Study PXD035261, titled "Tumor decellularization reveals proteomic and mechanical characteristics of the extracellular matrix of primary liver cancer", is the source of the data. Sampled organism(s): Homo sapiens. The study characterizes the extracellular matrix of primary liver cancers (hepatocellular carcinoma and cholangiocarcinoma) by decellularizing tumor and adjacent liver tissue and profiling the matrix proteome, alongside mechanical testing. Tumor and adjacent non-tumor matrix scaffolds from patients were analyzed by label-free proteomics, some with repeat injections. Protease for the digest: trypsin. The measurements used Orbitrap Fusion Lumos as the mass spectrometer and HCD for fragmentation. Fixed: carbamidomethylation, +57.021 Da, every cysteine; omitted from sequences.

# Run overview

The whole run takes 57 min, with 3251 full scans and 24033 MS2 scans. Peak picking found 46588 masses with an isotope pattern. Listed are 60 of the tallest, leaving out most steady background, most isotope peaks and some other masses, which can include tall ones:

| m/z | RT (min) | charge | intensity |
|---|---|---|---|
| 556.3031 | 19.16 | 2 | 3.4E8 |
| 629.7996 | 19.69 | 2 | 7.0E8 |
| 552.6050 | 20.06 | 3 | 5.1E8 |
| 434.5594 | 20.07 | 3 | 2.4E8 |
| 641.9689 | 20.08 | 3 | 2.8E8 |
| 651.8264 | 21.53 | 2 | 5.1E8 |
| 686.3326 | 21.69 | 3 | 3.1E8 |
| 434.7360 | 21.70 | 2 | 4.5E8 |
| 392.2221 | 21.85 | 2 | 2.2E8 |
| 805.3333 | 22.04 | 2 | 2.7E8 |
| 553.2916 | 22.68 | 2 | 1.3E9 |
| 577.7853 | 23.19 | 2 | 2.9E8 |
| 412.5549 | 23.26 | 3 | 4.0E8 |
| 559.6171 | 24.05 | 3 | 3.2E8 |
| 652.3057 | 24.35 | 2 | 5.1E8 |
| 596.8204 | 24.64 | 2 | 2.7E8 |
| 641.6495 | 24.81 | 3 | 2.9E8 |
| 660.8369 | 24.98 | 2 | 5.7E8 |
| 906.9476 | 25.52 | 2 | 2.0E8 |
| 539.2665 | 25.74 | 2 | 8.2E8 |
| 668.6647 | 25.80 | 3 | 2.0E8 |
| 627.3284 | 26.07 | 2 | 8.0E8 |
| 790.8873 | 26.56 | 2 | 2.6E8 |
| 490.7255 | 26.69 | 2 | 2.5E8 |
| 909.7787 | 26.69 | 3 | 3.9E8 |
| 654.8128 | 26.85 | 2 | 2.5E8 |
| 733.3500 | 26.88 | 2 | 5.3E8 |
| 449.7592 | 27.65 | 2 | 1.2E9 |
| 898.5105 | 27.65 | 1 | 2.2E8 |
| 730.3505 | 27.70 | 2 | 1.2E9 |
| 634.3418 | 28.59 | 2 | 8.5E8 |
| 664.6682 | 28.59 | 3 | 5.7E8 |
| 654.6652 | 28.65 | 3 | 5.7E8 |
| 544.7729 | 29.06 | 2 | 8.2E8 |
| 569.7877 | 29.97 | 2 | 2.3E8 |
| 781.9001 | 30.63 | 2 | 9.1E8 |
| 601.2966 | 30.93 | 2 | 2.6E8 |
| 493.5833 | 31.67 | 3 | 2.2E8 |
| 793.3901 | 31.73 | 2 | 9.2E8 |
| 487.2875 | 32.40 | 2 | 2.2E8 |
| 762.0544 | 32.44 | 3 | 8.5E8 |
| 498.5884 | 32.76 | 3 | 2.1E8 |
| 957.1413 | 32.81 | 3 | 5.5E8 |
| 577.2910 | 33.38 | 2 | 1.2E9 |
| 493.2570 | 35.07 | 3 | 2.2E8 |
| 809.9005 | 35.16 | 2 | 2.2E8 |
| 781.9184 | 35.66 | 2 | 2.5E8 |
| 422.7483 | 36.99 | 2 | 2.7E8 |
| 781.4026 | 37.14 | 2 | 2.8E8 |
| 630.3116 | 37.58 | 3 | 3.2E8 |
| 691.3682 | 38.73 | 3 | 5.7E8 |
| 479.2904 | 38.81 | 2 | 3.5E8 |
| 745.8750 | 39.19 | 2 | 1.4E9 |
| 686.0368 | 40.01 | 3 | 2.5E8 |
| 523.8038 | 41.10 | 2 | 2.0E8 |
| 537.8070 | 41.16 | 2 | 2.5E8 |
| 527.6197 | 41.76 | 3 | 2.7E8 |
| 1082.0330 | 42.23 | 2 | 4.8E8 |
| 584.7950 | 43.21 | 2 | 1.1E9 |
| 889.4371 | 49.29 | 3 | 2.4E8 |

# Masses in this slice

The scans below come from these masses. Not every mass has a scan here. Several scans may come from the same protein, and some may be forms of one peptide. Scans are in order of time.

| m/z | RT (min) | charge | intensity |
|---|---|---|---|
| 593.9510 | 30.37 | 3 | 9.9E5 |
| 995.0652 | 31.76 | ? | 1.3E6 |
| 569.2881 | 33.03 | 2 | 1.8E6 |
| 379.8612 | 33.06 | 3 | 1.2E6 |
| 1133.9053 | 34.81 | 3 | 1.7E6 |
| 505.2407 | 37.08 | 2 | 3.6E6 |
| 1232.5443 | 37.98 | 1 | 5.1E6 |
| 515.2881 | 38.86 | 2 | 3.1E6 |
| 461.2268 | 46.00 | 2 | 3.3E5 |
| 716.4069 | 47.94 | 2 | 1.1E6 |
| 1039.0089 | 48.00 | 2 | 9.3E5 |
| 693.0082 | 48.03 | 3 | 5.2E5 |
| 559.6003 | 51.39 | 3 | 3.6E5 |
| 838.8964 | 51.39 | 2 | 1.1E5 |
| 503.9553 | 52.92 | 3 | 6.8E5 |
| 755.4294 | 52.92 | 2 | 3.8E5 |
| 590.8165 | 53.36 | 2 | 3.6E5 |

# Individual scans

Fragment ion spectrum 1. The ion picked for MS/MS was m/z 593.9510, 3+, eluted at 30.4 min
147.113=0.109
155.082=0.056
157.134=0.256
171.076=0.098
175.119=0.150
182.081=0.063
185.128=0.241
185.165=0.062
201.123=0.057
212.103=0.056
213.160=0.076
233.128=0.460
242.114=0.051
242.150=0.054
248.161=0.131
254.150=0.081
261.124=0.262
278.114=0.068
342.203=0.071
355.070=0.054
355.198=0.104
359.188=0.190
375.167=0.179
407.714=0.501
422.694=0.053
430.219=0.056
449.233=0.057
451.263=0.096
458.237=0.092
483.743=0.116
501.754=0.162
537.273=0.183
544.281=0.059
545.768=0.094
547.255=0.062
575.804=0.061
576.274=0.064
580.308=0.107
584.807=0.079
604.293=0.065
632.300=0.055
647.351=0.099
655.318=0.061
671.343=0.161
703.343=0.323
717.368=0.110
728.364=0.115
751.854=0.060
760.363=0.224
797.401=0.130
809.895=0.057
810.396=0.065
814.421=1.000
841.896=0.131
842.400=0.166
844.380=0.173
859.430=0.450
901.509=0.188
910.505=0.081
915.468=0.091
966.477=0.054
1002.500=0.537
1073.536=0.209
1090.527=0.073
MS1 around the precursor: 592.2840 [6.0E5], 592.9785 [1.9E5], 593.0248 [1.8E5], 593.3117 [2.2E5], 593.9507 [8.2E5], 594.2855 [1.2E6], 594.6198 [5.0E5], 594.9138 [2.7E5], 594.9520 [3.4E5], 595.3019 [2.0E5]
Leading candidate: PYNPSM[+15.9949]SKPDGWGVTK
Match probability: 65%
Not ruled out: PYNP[+15.9949]SMSKPDGWGVTK (20%)
Localization is not certain.
From: Betaine--homocysteine S-methyltransferase 1 (BHMT, Q93088)
What each peak is (first sequence): 147.113 -> y1, 233.128 -> a2, 248.161 -> y2, 261.124 -> b2, 375.167 -> b3, 430.219 -> y8^2, 547.255 -> internal PSM[+15.9949]SK, 647.351 -> y6, 671.343 -> y13-CH4SO^2, 703.343 -> y13^2, 728.364 -> y14-CH4SO^2, 751.854 -> y14-NH3^2, 760.363 -> y14^2, 809.895 -> y15-CH4SO^2, 810.396 -> y15-CH4SO^2 M+1, 841.896 -> y15^2, 842.400 -> y8-NH3, 859.430 -> y8

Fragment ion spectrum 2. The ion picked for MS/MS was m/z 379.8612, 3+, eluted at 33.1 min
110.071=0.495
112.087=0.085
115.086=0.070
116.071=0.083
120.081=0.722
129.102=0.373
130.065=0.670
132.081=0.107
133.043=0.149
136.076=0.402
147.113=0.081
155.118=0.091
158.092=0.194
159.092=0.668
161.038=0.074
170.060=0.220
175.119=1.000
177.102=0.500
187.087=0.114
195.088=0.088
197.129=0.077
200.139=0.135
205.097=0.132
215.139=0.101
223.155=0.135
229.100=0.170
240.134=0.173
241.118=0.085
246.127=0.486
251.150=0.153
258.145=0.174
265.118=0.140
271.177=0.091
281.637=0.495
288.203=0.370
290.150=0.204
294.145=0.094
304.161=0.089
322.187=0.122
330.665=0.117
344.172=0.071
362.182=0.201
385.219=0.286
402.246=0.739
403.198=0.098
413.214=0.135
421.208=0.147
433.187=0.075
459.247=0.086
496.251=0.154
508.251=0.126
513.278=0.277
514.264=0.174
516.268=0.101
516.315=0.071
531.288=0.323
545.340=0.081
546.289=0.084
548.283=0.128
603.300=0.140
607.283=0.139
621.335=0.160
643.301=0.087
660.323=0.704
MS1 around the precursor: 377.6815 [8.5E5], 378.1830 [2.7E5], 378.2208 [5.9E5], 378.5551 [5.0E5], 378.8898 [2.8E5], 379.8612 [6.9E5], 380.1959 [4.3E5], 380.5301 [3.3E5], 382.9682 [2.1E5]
Leading candidate: KEYWENLR
Match probability: 99%
From: Betaine--homocysteine S-methyltransferase 1 (BHMT, Q93088)
What each peak is: 112.087 -> Imm-R-NH3, 136.076 -> Imm-Y, 158.092 -> y1-NH3, 159.092 -> Imm-W, 175.119 -> y1, 240.134 -> b2-H2O, 241.118 -> b2-NH3, 258.145 -> b2, 271.177 -> y2-NH3, 288.203 -> y2, 385.219 -> y3-NH3, 402.246 -> y3, 403.198 -> b3-H2O, 421.208 -> b3, 513.278 -> y4-H2O, 514.264 -> y4-NH3, 531.288 -> y4, 607.283 -> b4

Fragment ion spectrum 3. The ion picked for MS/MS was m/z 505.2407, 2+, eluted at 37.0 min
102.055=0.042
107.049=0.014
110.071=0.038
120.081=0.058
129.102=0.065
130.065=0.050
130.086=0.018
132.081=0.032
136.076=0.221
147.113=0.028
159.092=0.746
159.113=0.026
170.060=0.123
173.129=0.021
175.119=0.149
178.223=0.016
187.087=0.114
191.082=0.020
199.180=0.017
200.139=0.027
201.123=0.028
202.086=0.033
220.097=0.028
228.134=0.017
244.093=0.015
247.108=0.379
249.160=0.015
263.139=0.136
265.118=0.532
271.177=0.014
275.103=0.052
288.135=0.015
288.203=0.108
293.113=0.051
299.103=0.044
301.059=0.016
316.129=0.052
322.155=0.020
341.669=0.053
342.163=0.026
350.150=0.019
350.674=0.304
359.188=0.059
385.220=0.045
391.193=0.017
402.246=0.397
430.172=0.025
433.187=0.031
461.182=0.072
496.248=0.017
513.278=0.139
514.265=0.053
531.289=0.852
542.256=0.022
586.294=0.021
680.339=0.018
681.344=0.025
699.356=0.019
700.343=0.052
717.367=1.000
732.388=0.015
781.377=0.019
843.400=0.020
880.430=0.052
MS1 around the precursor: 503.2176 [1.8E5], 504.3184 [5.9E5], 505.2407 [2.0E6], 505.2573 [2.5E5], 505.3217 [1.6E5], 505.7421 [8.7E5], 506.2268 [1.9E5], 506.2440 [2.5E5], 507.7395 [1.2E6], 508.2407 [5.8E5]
Compared with scan 2, this peptide measures about 128.09 Da lighter. Recurring here: that scan's y1, y2, y3 and y4. Shifted by that mass: scan 2's b3 to 293.113 (b2 here).
Leading candidate: EYWENLR
Match probability: 99%
From: Betaine--homocysteine S-methyltransferase 1 (BHMT, Q93088)
What each peak is: 102.055 -> a1, 136.076 -> Imm-Y, 159.092 -> Imm-W, 175.119 -> y1, 200.139 -> internal NL-CO, 228.134 -> internal NL, 244.093 -> internal EN, 265.118 -> a2, 271.177 -> y2-NH3, 275.103 -> b2-H2O, 288.135 -> internal WE-CO, 288.203 -> y2, 293.113 -> b2, 316.129 -> internal WE, 322.155 -> internal YW-CO, 350.150 -> internal YW, 350.674 -> y5-NH3^2, 359.188 -> y5^2, 385.220 -> y3-NH3, 402.246 -> y3, 430.172 -> internal WEN, 461.182 -> b3-H2O, 513.278 -> y4-H2O, 514.265 -> y4-NH3, 531.289 -> y4, 699.356 -> y5-H2O, 700.343 -> y5-NH3, 717.367 -> y5, 880.430 -> y6

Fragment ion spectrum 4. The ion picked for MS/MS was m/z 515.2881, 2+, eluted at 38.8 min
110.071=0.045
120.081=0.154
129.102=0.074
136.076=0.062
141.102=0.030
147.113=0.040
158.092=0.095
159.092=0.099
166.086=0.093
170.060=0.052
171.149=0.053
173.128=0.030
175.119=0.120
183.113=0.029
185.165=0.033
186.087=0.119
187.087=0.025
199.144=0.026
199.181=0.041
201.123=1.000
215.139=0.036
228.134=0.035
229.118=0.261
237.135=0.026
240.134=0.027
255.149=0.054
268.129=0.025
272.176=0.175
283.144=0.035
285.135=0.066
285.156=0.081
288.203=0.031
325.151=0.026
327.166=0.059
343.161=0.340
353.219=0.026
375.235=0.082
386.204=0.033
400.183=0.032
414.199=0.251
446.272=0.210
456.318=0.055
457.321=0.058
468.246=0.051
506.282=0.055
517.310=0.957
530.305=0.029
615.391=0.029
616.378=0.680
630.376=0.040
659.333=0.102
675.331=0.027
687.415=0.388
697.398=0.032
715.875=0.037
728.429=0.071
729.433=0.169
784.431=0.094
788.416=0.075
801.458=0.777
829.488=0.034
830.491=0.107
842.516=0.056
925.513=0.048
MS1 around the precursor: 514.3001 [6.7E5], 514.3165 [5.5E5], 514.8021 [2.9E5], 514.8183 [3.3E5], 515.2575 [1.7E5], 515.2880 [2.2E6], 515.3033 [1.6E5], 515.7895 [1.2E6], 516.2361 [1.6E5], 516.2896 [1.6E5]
Leading candidate: DINAVAASLR
Match probability: 99%
From: eIF5-mimic protein 2 (BZW1, Q7L1Q6)
What each peak is: 158.092 -> y1-NH3, 175.119 -> y1, 186.087 -> internal NA, 201.123 -> a2, 228.134 -> internal IN, 229.118 -> b2, 285.156 -> internal NAV, 288.203 -> y2, 325.151 -> b3-H2O, 343.161 -> b3, 375.235 -> y3, 386.204 -> a4, 414.199 -> b4, 446.272 -> y4, 506.282 -> p-H2O^2, 517.310 -> y5, 616.378 -> y6, 687.415 -> y7, 784.431 -> y8-NH3, 801.458 -> y8

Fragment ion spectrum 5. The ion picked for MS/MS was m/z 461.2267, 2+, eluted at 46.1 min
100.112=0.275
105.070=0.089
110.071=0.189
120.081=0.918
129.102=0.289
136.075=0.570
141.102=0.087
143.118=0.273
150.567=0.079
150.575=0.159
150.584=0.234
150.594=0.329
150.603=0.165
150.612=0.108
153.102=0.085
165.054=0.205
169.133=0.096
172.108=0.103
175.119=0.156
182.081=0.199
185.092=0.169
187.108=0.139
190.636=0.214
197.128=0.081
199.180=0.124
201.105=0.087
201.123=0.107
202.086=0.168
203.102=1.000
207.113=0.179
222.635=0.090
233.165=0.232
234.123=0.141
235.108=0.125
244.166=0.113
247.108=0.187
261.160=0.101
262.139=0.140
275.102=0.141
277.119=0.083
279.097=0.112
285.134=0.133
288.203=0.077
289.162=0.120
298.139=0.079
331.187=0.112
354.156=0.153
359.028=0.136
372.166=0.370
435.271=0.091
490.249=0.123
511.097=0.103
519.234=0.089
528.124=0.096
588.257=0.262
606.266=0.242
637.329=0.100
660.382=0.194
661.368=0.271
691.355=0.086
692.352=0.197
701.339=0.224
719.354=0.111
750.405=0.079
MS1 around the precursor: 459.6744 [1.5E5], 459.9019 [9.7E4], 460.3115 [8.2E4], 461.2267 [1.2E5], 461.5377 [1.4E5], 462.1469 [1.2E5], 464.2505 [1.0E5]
Leading candidate: SFHFSLPS
Match probability: 98%
From: Isoform 1 of Complement decay-accelerating factor (CD55, P08174-2)
What each peak is: 110.071 -> Imm-H, 120.081 -> Imm-F, 185.092 -> y2-H2O, 203.102 -> y2, 207.113 -> a2, 235.108 -> b2, 354.156 -> b3-H2O, 372.166 -> b3, 519.234 -> b4, 588.257 -> b5-H2O, 606.266 -> b5, 691.355 -> a6, 701.339 -> b6-H2O, 719.354 -> b6

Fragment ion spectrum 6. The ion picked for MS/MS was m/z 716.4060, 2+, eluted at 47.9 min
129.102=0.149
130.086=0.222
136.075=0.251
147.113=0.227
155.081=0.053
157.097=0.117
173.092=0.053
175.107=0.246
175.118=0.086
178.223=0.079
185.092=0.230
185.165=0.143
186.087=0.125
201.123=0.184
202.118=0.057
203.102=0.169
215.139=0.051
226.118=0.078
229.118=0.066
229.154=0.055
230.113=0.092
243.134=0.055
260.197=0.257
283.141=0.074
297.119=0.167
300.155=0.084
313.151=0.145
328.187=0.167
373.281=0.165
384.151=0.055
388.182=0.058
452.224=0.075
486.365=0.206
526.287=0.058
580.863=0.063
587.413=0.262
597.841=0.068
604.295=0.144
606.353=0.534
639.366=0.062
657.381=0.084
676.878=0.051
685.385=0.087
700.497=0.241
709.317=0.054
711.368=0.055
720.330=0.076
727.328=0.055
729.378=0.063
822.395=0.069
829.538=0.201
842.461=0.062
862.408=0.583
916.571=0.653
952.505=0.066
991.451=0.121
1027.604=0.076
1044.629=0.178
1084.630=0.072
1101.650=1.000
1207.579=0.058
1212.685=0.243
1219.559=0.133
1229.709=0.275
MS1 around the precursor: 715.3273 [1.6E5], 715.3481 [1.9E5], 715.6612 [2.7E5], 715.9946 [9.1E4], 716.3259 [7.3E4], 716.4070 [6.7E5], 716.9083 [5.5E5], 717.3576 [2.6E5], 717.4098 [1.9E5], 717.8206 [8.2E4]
Leading candidate: TTQGQSELTLLLK
Match probability: 99%
From: eIF5-mimic protein 2 (BZW1, Q7L1Q6)
What each peak is: 129.102 -> y1-H2O, 130.086 -> y1-NH3, 147.113 -> y1, 175.107 -> a2, 185.092 -> b2-H2O, 186.087 -> internal QG, 202.118 -> internal TQ-CO, 203.102 -> b2, 215.139 -> internal LT, 230.113 -> internal TQ, 243.134 -> internal EL, 260.197 -> y2, 313.151 -> b3-H2O, 373.281 -> y3, 388.182 -> b4, 486.365 -> y4, 587.413 -> y5, 606.353 -> y11-H2O^2, 700.497 -> y6, 829.538 -> y7, 916.571 -> y8, 1027.604 -> y9-NH3, 1044.629 -> y9, 1084.630 -> y10-NH3, 1101.650 -> y10, 1212.685 -> y11-NH3, 1229.709 -> y11

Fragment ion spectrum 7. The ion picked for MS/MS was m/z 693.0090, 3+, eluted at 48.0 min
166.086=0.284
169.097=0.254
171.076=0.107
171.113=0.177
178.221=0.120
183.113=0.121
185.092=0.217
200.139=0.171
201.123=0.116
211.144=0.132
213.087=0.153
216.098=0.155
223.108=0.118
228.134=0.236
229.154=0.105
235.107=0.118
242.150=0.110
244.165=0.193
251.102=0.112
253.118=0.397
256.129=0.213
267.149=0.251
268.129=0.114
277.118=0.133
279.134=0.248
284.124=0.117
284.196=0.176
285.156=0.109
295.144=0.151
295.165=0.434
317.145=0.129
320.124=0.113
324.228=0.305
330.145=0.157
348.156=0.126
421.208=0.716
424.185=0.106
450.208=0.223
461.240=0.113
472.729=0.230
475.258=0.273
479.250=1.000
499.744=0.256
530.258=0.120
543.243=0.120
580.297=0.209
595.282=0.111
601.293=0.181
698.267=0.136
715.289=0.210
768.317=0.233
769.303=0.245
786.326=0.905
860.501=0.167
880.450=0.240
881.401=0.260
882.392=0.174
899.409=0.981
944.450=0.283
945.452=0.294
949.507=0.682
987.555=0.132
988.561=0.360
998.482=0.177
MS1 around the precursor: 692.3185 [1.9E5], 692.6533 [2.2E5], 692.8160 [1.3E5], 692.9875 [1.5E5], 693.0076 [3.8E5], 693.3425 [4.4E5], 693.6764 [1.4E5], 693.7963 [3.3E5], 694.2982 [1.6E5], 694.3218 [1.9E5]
Leading candidate: QVADEGDALVAGGVSQTPSYL
Match probability: 90%
From: Betaine--homocysteine S-methyltransferase 1 (BHMT, Q93088)
What each peak is: 200.139 -> a2, 228.134 -> b2, 284.196 -> internal ALV, 285.156 -> internal VAGG, 295.165 -> y2, 317.145 -> internal SQT, 330.145 -> internal PSY-H2O, 348.156 -> internal PSY, 461.240 -> y4-H2O, 479.250 -> y4, 543.243 -> b5, 580.297 -> y5, 698.267 -> b7-NH3, 715.289 -> b7, 768.317 -> b8-H2O, 769.303 -> b8-NH3, 786.326 -> b8, 881.401 -> b9-H2O, 899.409 -> b9, 998.482 -> b10

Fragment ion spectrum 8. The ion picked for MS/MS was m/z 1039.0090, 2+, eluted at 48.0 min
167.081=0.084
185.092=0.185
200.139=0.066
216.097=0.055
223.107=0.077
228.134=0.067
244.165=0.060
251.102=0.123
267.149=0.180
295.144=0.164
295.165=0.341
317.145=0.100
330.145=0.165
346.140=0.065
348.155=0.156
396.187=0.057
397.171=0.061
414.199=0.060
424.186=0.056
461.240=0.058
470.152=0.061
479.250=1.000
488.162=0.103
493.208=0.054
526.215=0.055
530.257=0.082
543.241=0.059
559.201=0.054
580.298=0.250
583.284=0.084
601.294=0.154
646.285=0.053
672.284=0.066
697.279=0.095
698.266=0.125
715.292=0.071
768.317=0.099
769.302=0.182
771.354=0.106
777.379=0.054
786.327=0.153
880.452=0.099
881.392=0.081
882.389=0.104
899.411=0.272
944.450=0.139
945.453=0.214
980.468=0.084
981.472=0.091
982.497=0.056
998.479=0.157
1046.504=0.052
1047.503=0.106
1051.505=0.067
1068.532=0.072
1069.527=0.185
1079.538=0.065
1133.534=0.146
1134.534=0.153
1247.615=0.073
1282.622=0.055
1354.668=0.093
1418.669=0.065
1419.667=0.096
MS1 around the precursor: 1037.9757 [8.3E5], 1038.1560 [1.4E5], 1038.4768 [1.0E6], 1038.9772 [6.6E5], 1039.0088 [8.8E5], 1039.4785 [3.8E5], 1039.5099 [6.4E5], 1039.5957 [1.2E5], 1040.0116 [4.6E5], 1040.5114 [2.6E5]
Same neutral mass as scan 7, in a different charge state and at about the same time. Recurring here: scan 7's b5, b7, b8, b9, b10, y2, y4 and y5.
Leading candidate: QVADEGDALVAGGVSQTPSYL
Match probability: 99%
From: Betaine--homocysteine S-methyltransferase 1 (BHMT, Q93088)
What each peak is: 167.081 -> internal PS-H2O, 185.092 -> internal PS, 200.139 -> a2, 216.097 -> internal SQ, 223.107 -> internal SY-CO, 228.134 -> b2, 251.102 -> internal SY, 295.165 -> y2, 317.145 -> internal SQT, 330.145 -> internal PSY-H2O, 348.155 -> internal PSY, 396.187 -> b4-H2O, 397.171 -> b4-NH3, 414.199 -> b4, 461.240 -> y4-H2O, 479.250 -> y4, 526.215 -> b5-NH3, 543.241 -> b5, 580.298 -> y5, 697.279 -> b7-H2O, 698.266 -> b7-NH3, 715.292 -> b7, 768.317 -> b8-H2O, 769.302 -> b8-NH3, 777.379 -> y7-H2O, 786.327 -> b8, 881.392 -> b9-H2O, 882.389 -> b9-NH3, 899.411 -> b9, 980.468 -> b10-H2O, 981.472 -> b10-H2O M+1, 998.479 -> b10, 1051.505 -> b11-H2O, 1079.538 -> y11, 1282.622 -> b14

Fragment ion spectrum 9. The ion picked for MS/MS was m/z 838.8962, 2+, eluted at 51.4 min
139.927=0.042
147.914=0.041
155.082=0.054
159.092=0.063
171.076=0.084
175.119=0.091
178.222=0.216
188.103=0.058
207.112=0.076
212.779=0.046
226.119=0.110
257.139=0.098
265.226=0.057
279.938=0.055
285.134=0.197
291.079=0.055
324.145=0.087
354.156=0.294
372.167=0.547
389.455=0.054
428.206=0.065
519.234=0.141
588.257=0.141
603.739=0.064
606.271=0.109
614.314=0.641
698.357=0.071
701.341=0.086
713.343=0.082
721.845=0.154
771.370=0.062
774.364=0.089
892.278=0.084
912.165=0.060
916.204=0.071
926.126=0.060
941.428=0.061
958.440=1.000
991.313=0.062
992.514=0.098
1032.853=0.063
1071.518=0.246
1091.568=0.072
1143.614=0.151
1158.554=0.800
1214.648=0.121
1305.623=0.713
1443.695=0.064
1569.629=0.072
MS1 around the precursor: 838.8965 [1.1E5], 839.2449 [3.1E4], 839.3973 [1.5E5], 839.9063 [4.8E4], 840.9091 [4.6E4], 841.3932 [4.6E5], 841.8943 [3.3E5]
Relative to scan 5, this peptide measures about 755.34 Da heavier. Shared peaks include that scan's b3, b4 and b5. Shifted by that mass: that scan's y2 to 958.440 (y7 here).
Leading candidate: SFHFSLPSSWYYR
Match probability: 99%
From: Isoform 1 of Complement decay-accelerating factor (CD55, P08174-2)
What each peak is: 159.092 -> Imm-W, 175.119 -> y1, 207.112 -> a2, 257.139 -> internal FH-CO, 285.134 -> internal FH, 354.156 -> b3-H2O, 372.167 -> b3, 519.234 -> b4, 588.257 -> b5-H2O, 606.271 -> b5, 701.341 -> b6-H2O, 721.845 -> y11^2, 958.440 -> y7, 1071.518 -> y8, 1158.554 -> y9, 1305.623 -> y10

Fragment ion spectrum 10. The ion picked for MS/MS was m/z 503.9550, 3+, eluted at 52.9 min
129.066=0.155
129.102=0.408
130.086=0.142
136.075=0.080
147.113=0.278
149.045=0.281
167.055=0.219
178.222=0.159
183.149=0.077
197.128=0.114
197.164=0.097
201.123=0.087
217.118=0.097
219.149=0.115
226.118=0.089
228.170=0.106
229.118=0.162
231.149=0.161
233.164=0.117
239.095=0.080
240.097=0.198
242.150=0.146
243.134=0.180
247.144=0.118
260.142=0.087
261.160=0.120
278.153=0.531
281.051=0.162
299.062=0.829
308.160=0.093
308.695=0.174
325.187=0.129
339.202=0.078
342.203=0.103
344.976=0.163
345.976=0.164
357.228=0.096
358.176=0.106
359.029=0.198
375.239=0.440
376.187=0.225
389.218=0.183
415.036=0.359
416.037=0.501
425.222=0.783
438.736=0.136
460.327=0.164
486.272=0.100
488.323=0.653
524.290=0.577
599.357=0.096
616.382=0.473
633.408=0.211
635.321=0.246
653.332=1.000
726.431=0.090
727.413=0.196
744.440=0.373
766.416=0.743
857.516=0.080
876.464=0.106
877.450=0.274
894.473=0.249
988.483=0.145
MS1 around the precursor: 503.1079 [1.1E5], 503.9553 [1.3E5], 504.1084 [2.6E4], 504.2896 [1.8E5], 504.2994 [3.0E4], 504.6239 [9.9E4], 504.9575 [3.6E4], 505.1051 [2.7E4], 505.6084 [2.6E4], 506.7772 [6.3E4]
Leading candidate: KVFLQQLEVFMK
Match probability: 99%
From: Betaine--homocysteine S-methyltransferase 1 (BHMT, Q93088)
What each peak is: 129.102 -> y1-H2O, 130.086 -> y1-NH3, 147.113 -> y1, 201.123 -> internal EV-CO, 219.149 -> internal VF-CO, 228.170 -> b2, 229.118 -> internal EV, 233.164 -> internal FL-CO, 242.150 -> internal LQ, 243.134 -> internal LE, 247.144 -> internal VF, 260.142 -> y2-H2O, 261.160 -> internal FL, 278.153 -> y2, 308.695 -> b5^2, 342.203 -> internal LEV, 357.228 -> b3-H2O, 358.176 -> internal EVF-H2O, 375.239 -> b3, 376.187 -> internal EVF, 389.218 -> internal FLQ, 425.222 -> y3, 438.736 -> y7-H2O^2, 460.327 -> a4, 488.323 -> b4, 524.290 -> y4, 599.357 -> b5-NH3, 616.382 -> b5, 635.321 -> y5-H2O, 653.332 -> y5, 726.431 -> b6-H2O, 727.413 -> b6-NH3, 744.440 -> b6, 766.416 -> y6, 857.516 -> b7, 876.464 -> y7-H2O, 877.450 -> y7-NH3, 894.473 -> y7

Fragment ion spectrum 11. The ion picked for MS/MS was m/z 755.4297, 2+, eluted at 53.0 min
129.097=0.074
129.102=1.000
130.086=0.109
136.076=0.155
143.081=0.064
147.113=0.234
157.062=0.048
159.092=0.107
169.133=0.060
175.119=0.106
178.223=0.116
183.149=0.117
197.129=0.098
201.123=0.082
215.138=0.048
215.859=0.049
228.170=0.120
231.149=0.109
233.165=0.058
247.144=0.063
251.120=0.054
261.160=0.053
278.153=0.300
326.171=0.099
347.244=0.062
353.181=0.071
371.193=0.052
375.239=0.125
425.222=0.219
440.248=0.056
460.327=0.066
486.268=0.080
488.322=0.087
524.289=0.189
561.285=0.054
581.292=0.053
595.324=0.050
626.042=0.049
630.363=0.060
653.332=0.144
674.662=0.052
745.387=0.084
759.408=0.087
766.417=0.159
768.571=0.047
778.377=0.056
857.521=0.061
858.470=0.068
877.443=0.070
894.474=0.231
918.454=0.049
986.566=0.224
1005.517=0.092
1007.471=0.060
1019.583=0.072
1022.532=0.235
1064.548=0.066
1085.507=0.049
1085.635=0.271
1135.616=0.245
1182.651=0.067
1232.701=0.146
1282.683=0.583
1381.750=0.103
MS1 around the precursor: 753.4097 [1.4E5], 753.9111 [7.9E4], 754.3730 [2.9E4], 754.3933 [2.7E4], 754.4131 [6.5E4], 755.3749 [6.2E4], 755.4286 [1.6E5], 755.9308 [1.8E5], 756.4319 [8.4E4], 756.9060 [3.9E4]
The same neutral mass as scan 10, in a different charge state and at about the same time. Shared peaks include that scan's b7, y1, y2, y3, y4, y5, y6 and y7.
Leading candidate: KVFLQQLEVFMK
Match probability: 99%
From: Betaine--homocysteine S-methyltransferase 1 (BHMT, Q93088)
What each peak is: 129.102 -> y1-H2O, 130.086 -> y1-NH3, 147.113 -> y1, 228.170 -> b2, 233.165 -> internal FL-CO, 247.144 -> internal VF, 261.160 -> internal FL, 278.153 -> y2, 347.244 -> a3, 353.181 -> internal QLE-H2O, 371.193 -> internal QLE, 375.239 -> b3, 425.222 -> y3, 460.327 -> a4, 488.322 -> b4, 524.289 -> y4, 653.332 -> y5, 766.417 -> y6, 857.521 -> b7, 877.443 -> y7-NH3, 894.474 -> y7, 986.566 -> b8, 1022.532 -> y8, 1085.635 -> b9, 1135.616 -> y9, 1232.701 -> b10, 1282.683 -> y10, 1381.750 -> y11

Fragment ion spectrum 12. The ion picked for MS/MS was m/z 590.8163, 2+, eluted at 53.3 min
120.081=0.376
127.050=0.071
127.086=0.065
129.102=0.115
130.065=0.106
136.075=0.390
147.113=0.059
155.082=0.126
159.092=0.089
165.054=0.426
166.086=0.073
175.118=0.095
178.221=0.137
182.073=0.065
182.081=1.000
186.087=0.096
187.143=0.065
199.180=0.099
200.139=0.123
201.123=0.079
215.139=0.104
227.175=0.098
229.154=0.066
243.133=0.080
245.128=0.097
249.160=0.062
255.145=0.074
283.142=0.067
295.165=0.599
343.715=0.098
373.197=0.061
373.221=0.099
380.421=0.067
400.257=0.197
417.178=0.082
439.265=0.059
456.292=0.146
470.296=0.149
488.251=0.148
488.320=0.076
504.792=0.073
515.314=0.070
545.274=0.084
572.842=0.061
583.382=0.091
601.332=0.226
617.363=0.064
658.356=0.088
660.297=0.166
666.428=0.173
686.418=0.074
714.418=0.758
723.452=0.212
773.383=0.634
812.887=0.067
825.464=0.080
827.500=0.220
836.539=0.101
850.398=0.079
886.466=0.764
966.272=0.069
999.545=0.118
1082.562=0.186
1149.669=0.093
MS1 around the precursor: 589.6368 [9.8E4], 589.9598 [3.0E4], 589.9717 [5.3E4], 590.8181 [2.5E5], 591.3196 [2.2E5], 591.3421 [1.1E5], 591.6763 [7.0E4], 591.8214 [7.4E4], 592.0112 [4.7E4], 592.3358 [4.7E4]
Leading candidate: GDPFKDIILY
Match probability: 99%
From: eIF5-mimic protein 2 (BZW1, Q7L1Q6)
What each peak is: 120.081 -> Imm-F, 136.075 -> Imm-Y, 182.081 -> y1, 199.180 -> internal II-CO, 227.175 -> internal II, 245.128 -> internal PF, 295.165 -> y2, 373.221 -> internal PFK, 417.178 -> b4, 470.296 -> internal KDII, 488.251 -> internal DPFK, 504.792 -> y8^2, 545.274 -> b5, 601.332 -> internal PFKDI, 660.297 -> b6, 714.418 -> internal PFKDII, 773.383 -> b7, 886.466 -> b8, 999.545 -> b9

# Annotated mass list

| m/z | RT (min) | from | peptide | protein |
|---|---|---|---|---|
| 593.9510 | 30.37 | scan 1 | PYNPSM[+15.9949]SKPDGWGVTK (site uncertain) | BHMT |
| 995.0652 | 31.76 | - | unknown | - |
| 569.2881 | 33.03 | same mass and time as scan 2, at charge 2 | KEYWENLR | BHMT |
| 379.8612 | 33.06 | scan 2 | KEYWENLR | BHMT |
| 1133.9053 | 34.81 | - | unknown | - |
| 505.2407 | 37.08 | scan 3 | EYWENLR | BHMT |
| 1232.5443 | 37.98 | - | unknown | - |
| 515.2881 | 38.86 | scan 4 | DINAVAASLR | BZW1 |
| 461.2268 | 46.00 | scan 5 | SFHFSLPS | CD55 |
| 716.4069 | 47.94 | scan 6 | TTQGQSELTLLLK | BZW1 |
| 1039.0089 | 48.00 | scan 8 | QVADEGDALVAGGVSQTPSYL | BHMT |
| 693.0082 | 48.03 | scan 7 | QVADEGDALVAGGVSQTPSYL | BHMT |
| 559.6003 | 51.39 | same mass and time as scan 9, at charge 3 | SFHFSLPSSWYYR | CD55 |
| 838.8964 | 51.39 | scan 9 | SFHFSLPSSWYYR | CD55 |
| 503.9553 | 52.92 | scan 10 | KVFLQQLEVFMK | BHMT |
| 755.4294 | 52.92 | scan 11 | KVFLQQLEVFMK | BHMT |
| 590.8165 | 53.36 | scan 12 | GDPFKDIILY | BZW1 |

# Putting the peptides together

- Scans 1, 2, 3, 7, 8, 10 and 11: 5 peptides of Betaine--homocysteine S-methyltransferase 1 (BHMT, Q93088). These scans cover residues 109-129, 139-150, 349-356 and 362-377 of its 406 residues.
- Scans 4, 6 and 12: 3 peptides of eIF5-mimic protein 2 (BZW1, Q7L1Q6). These scans cover residues 198-207, 268-277 and 332-344 of its 419 residues.
- Scans 5 and 9: 2 peptides of Isoform 1 of Complement decay-accelerating factor (CD55, P08174-2). These scans cover residues 388-400 of its 440 residues.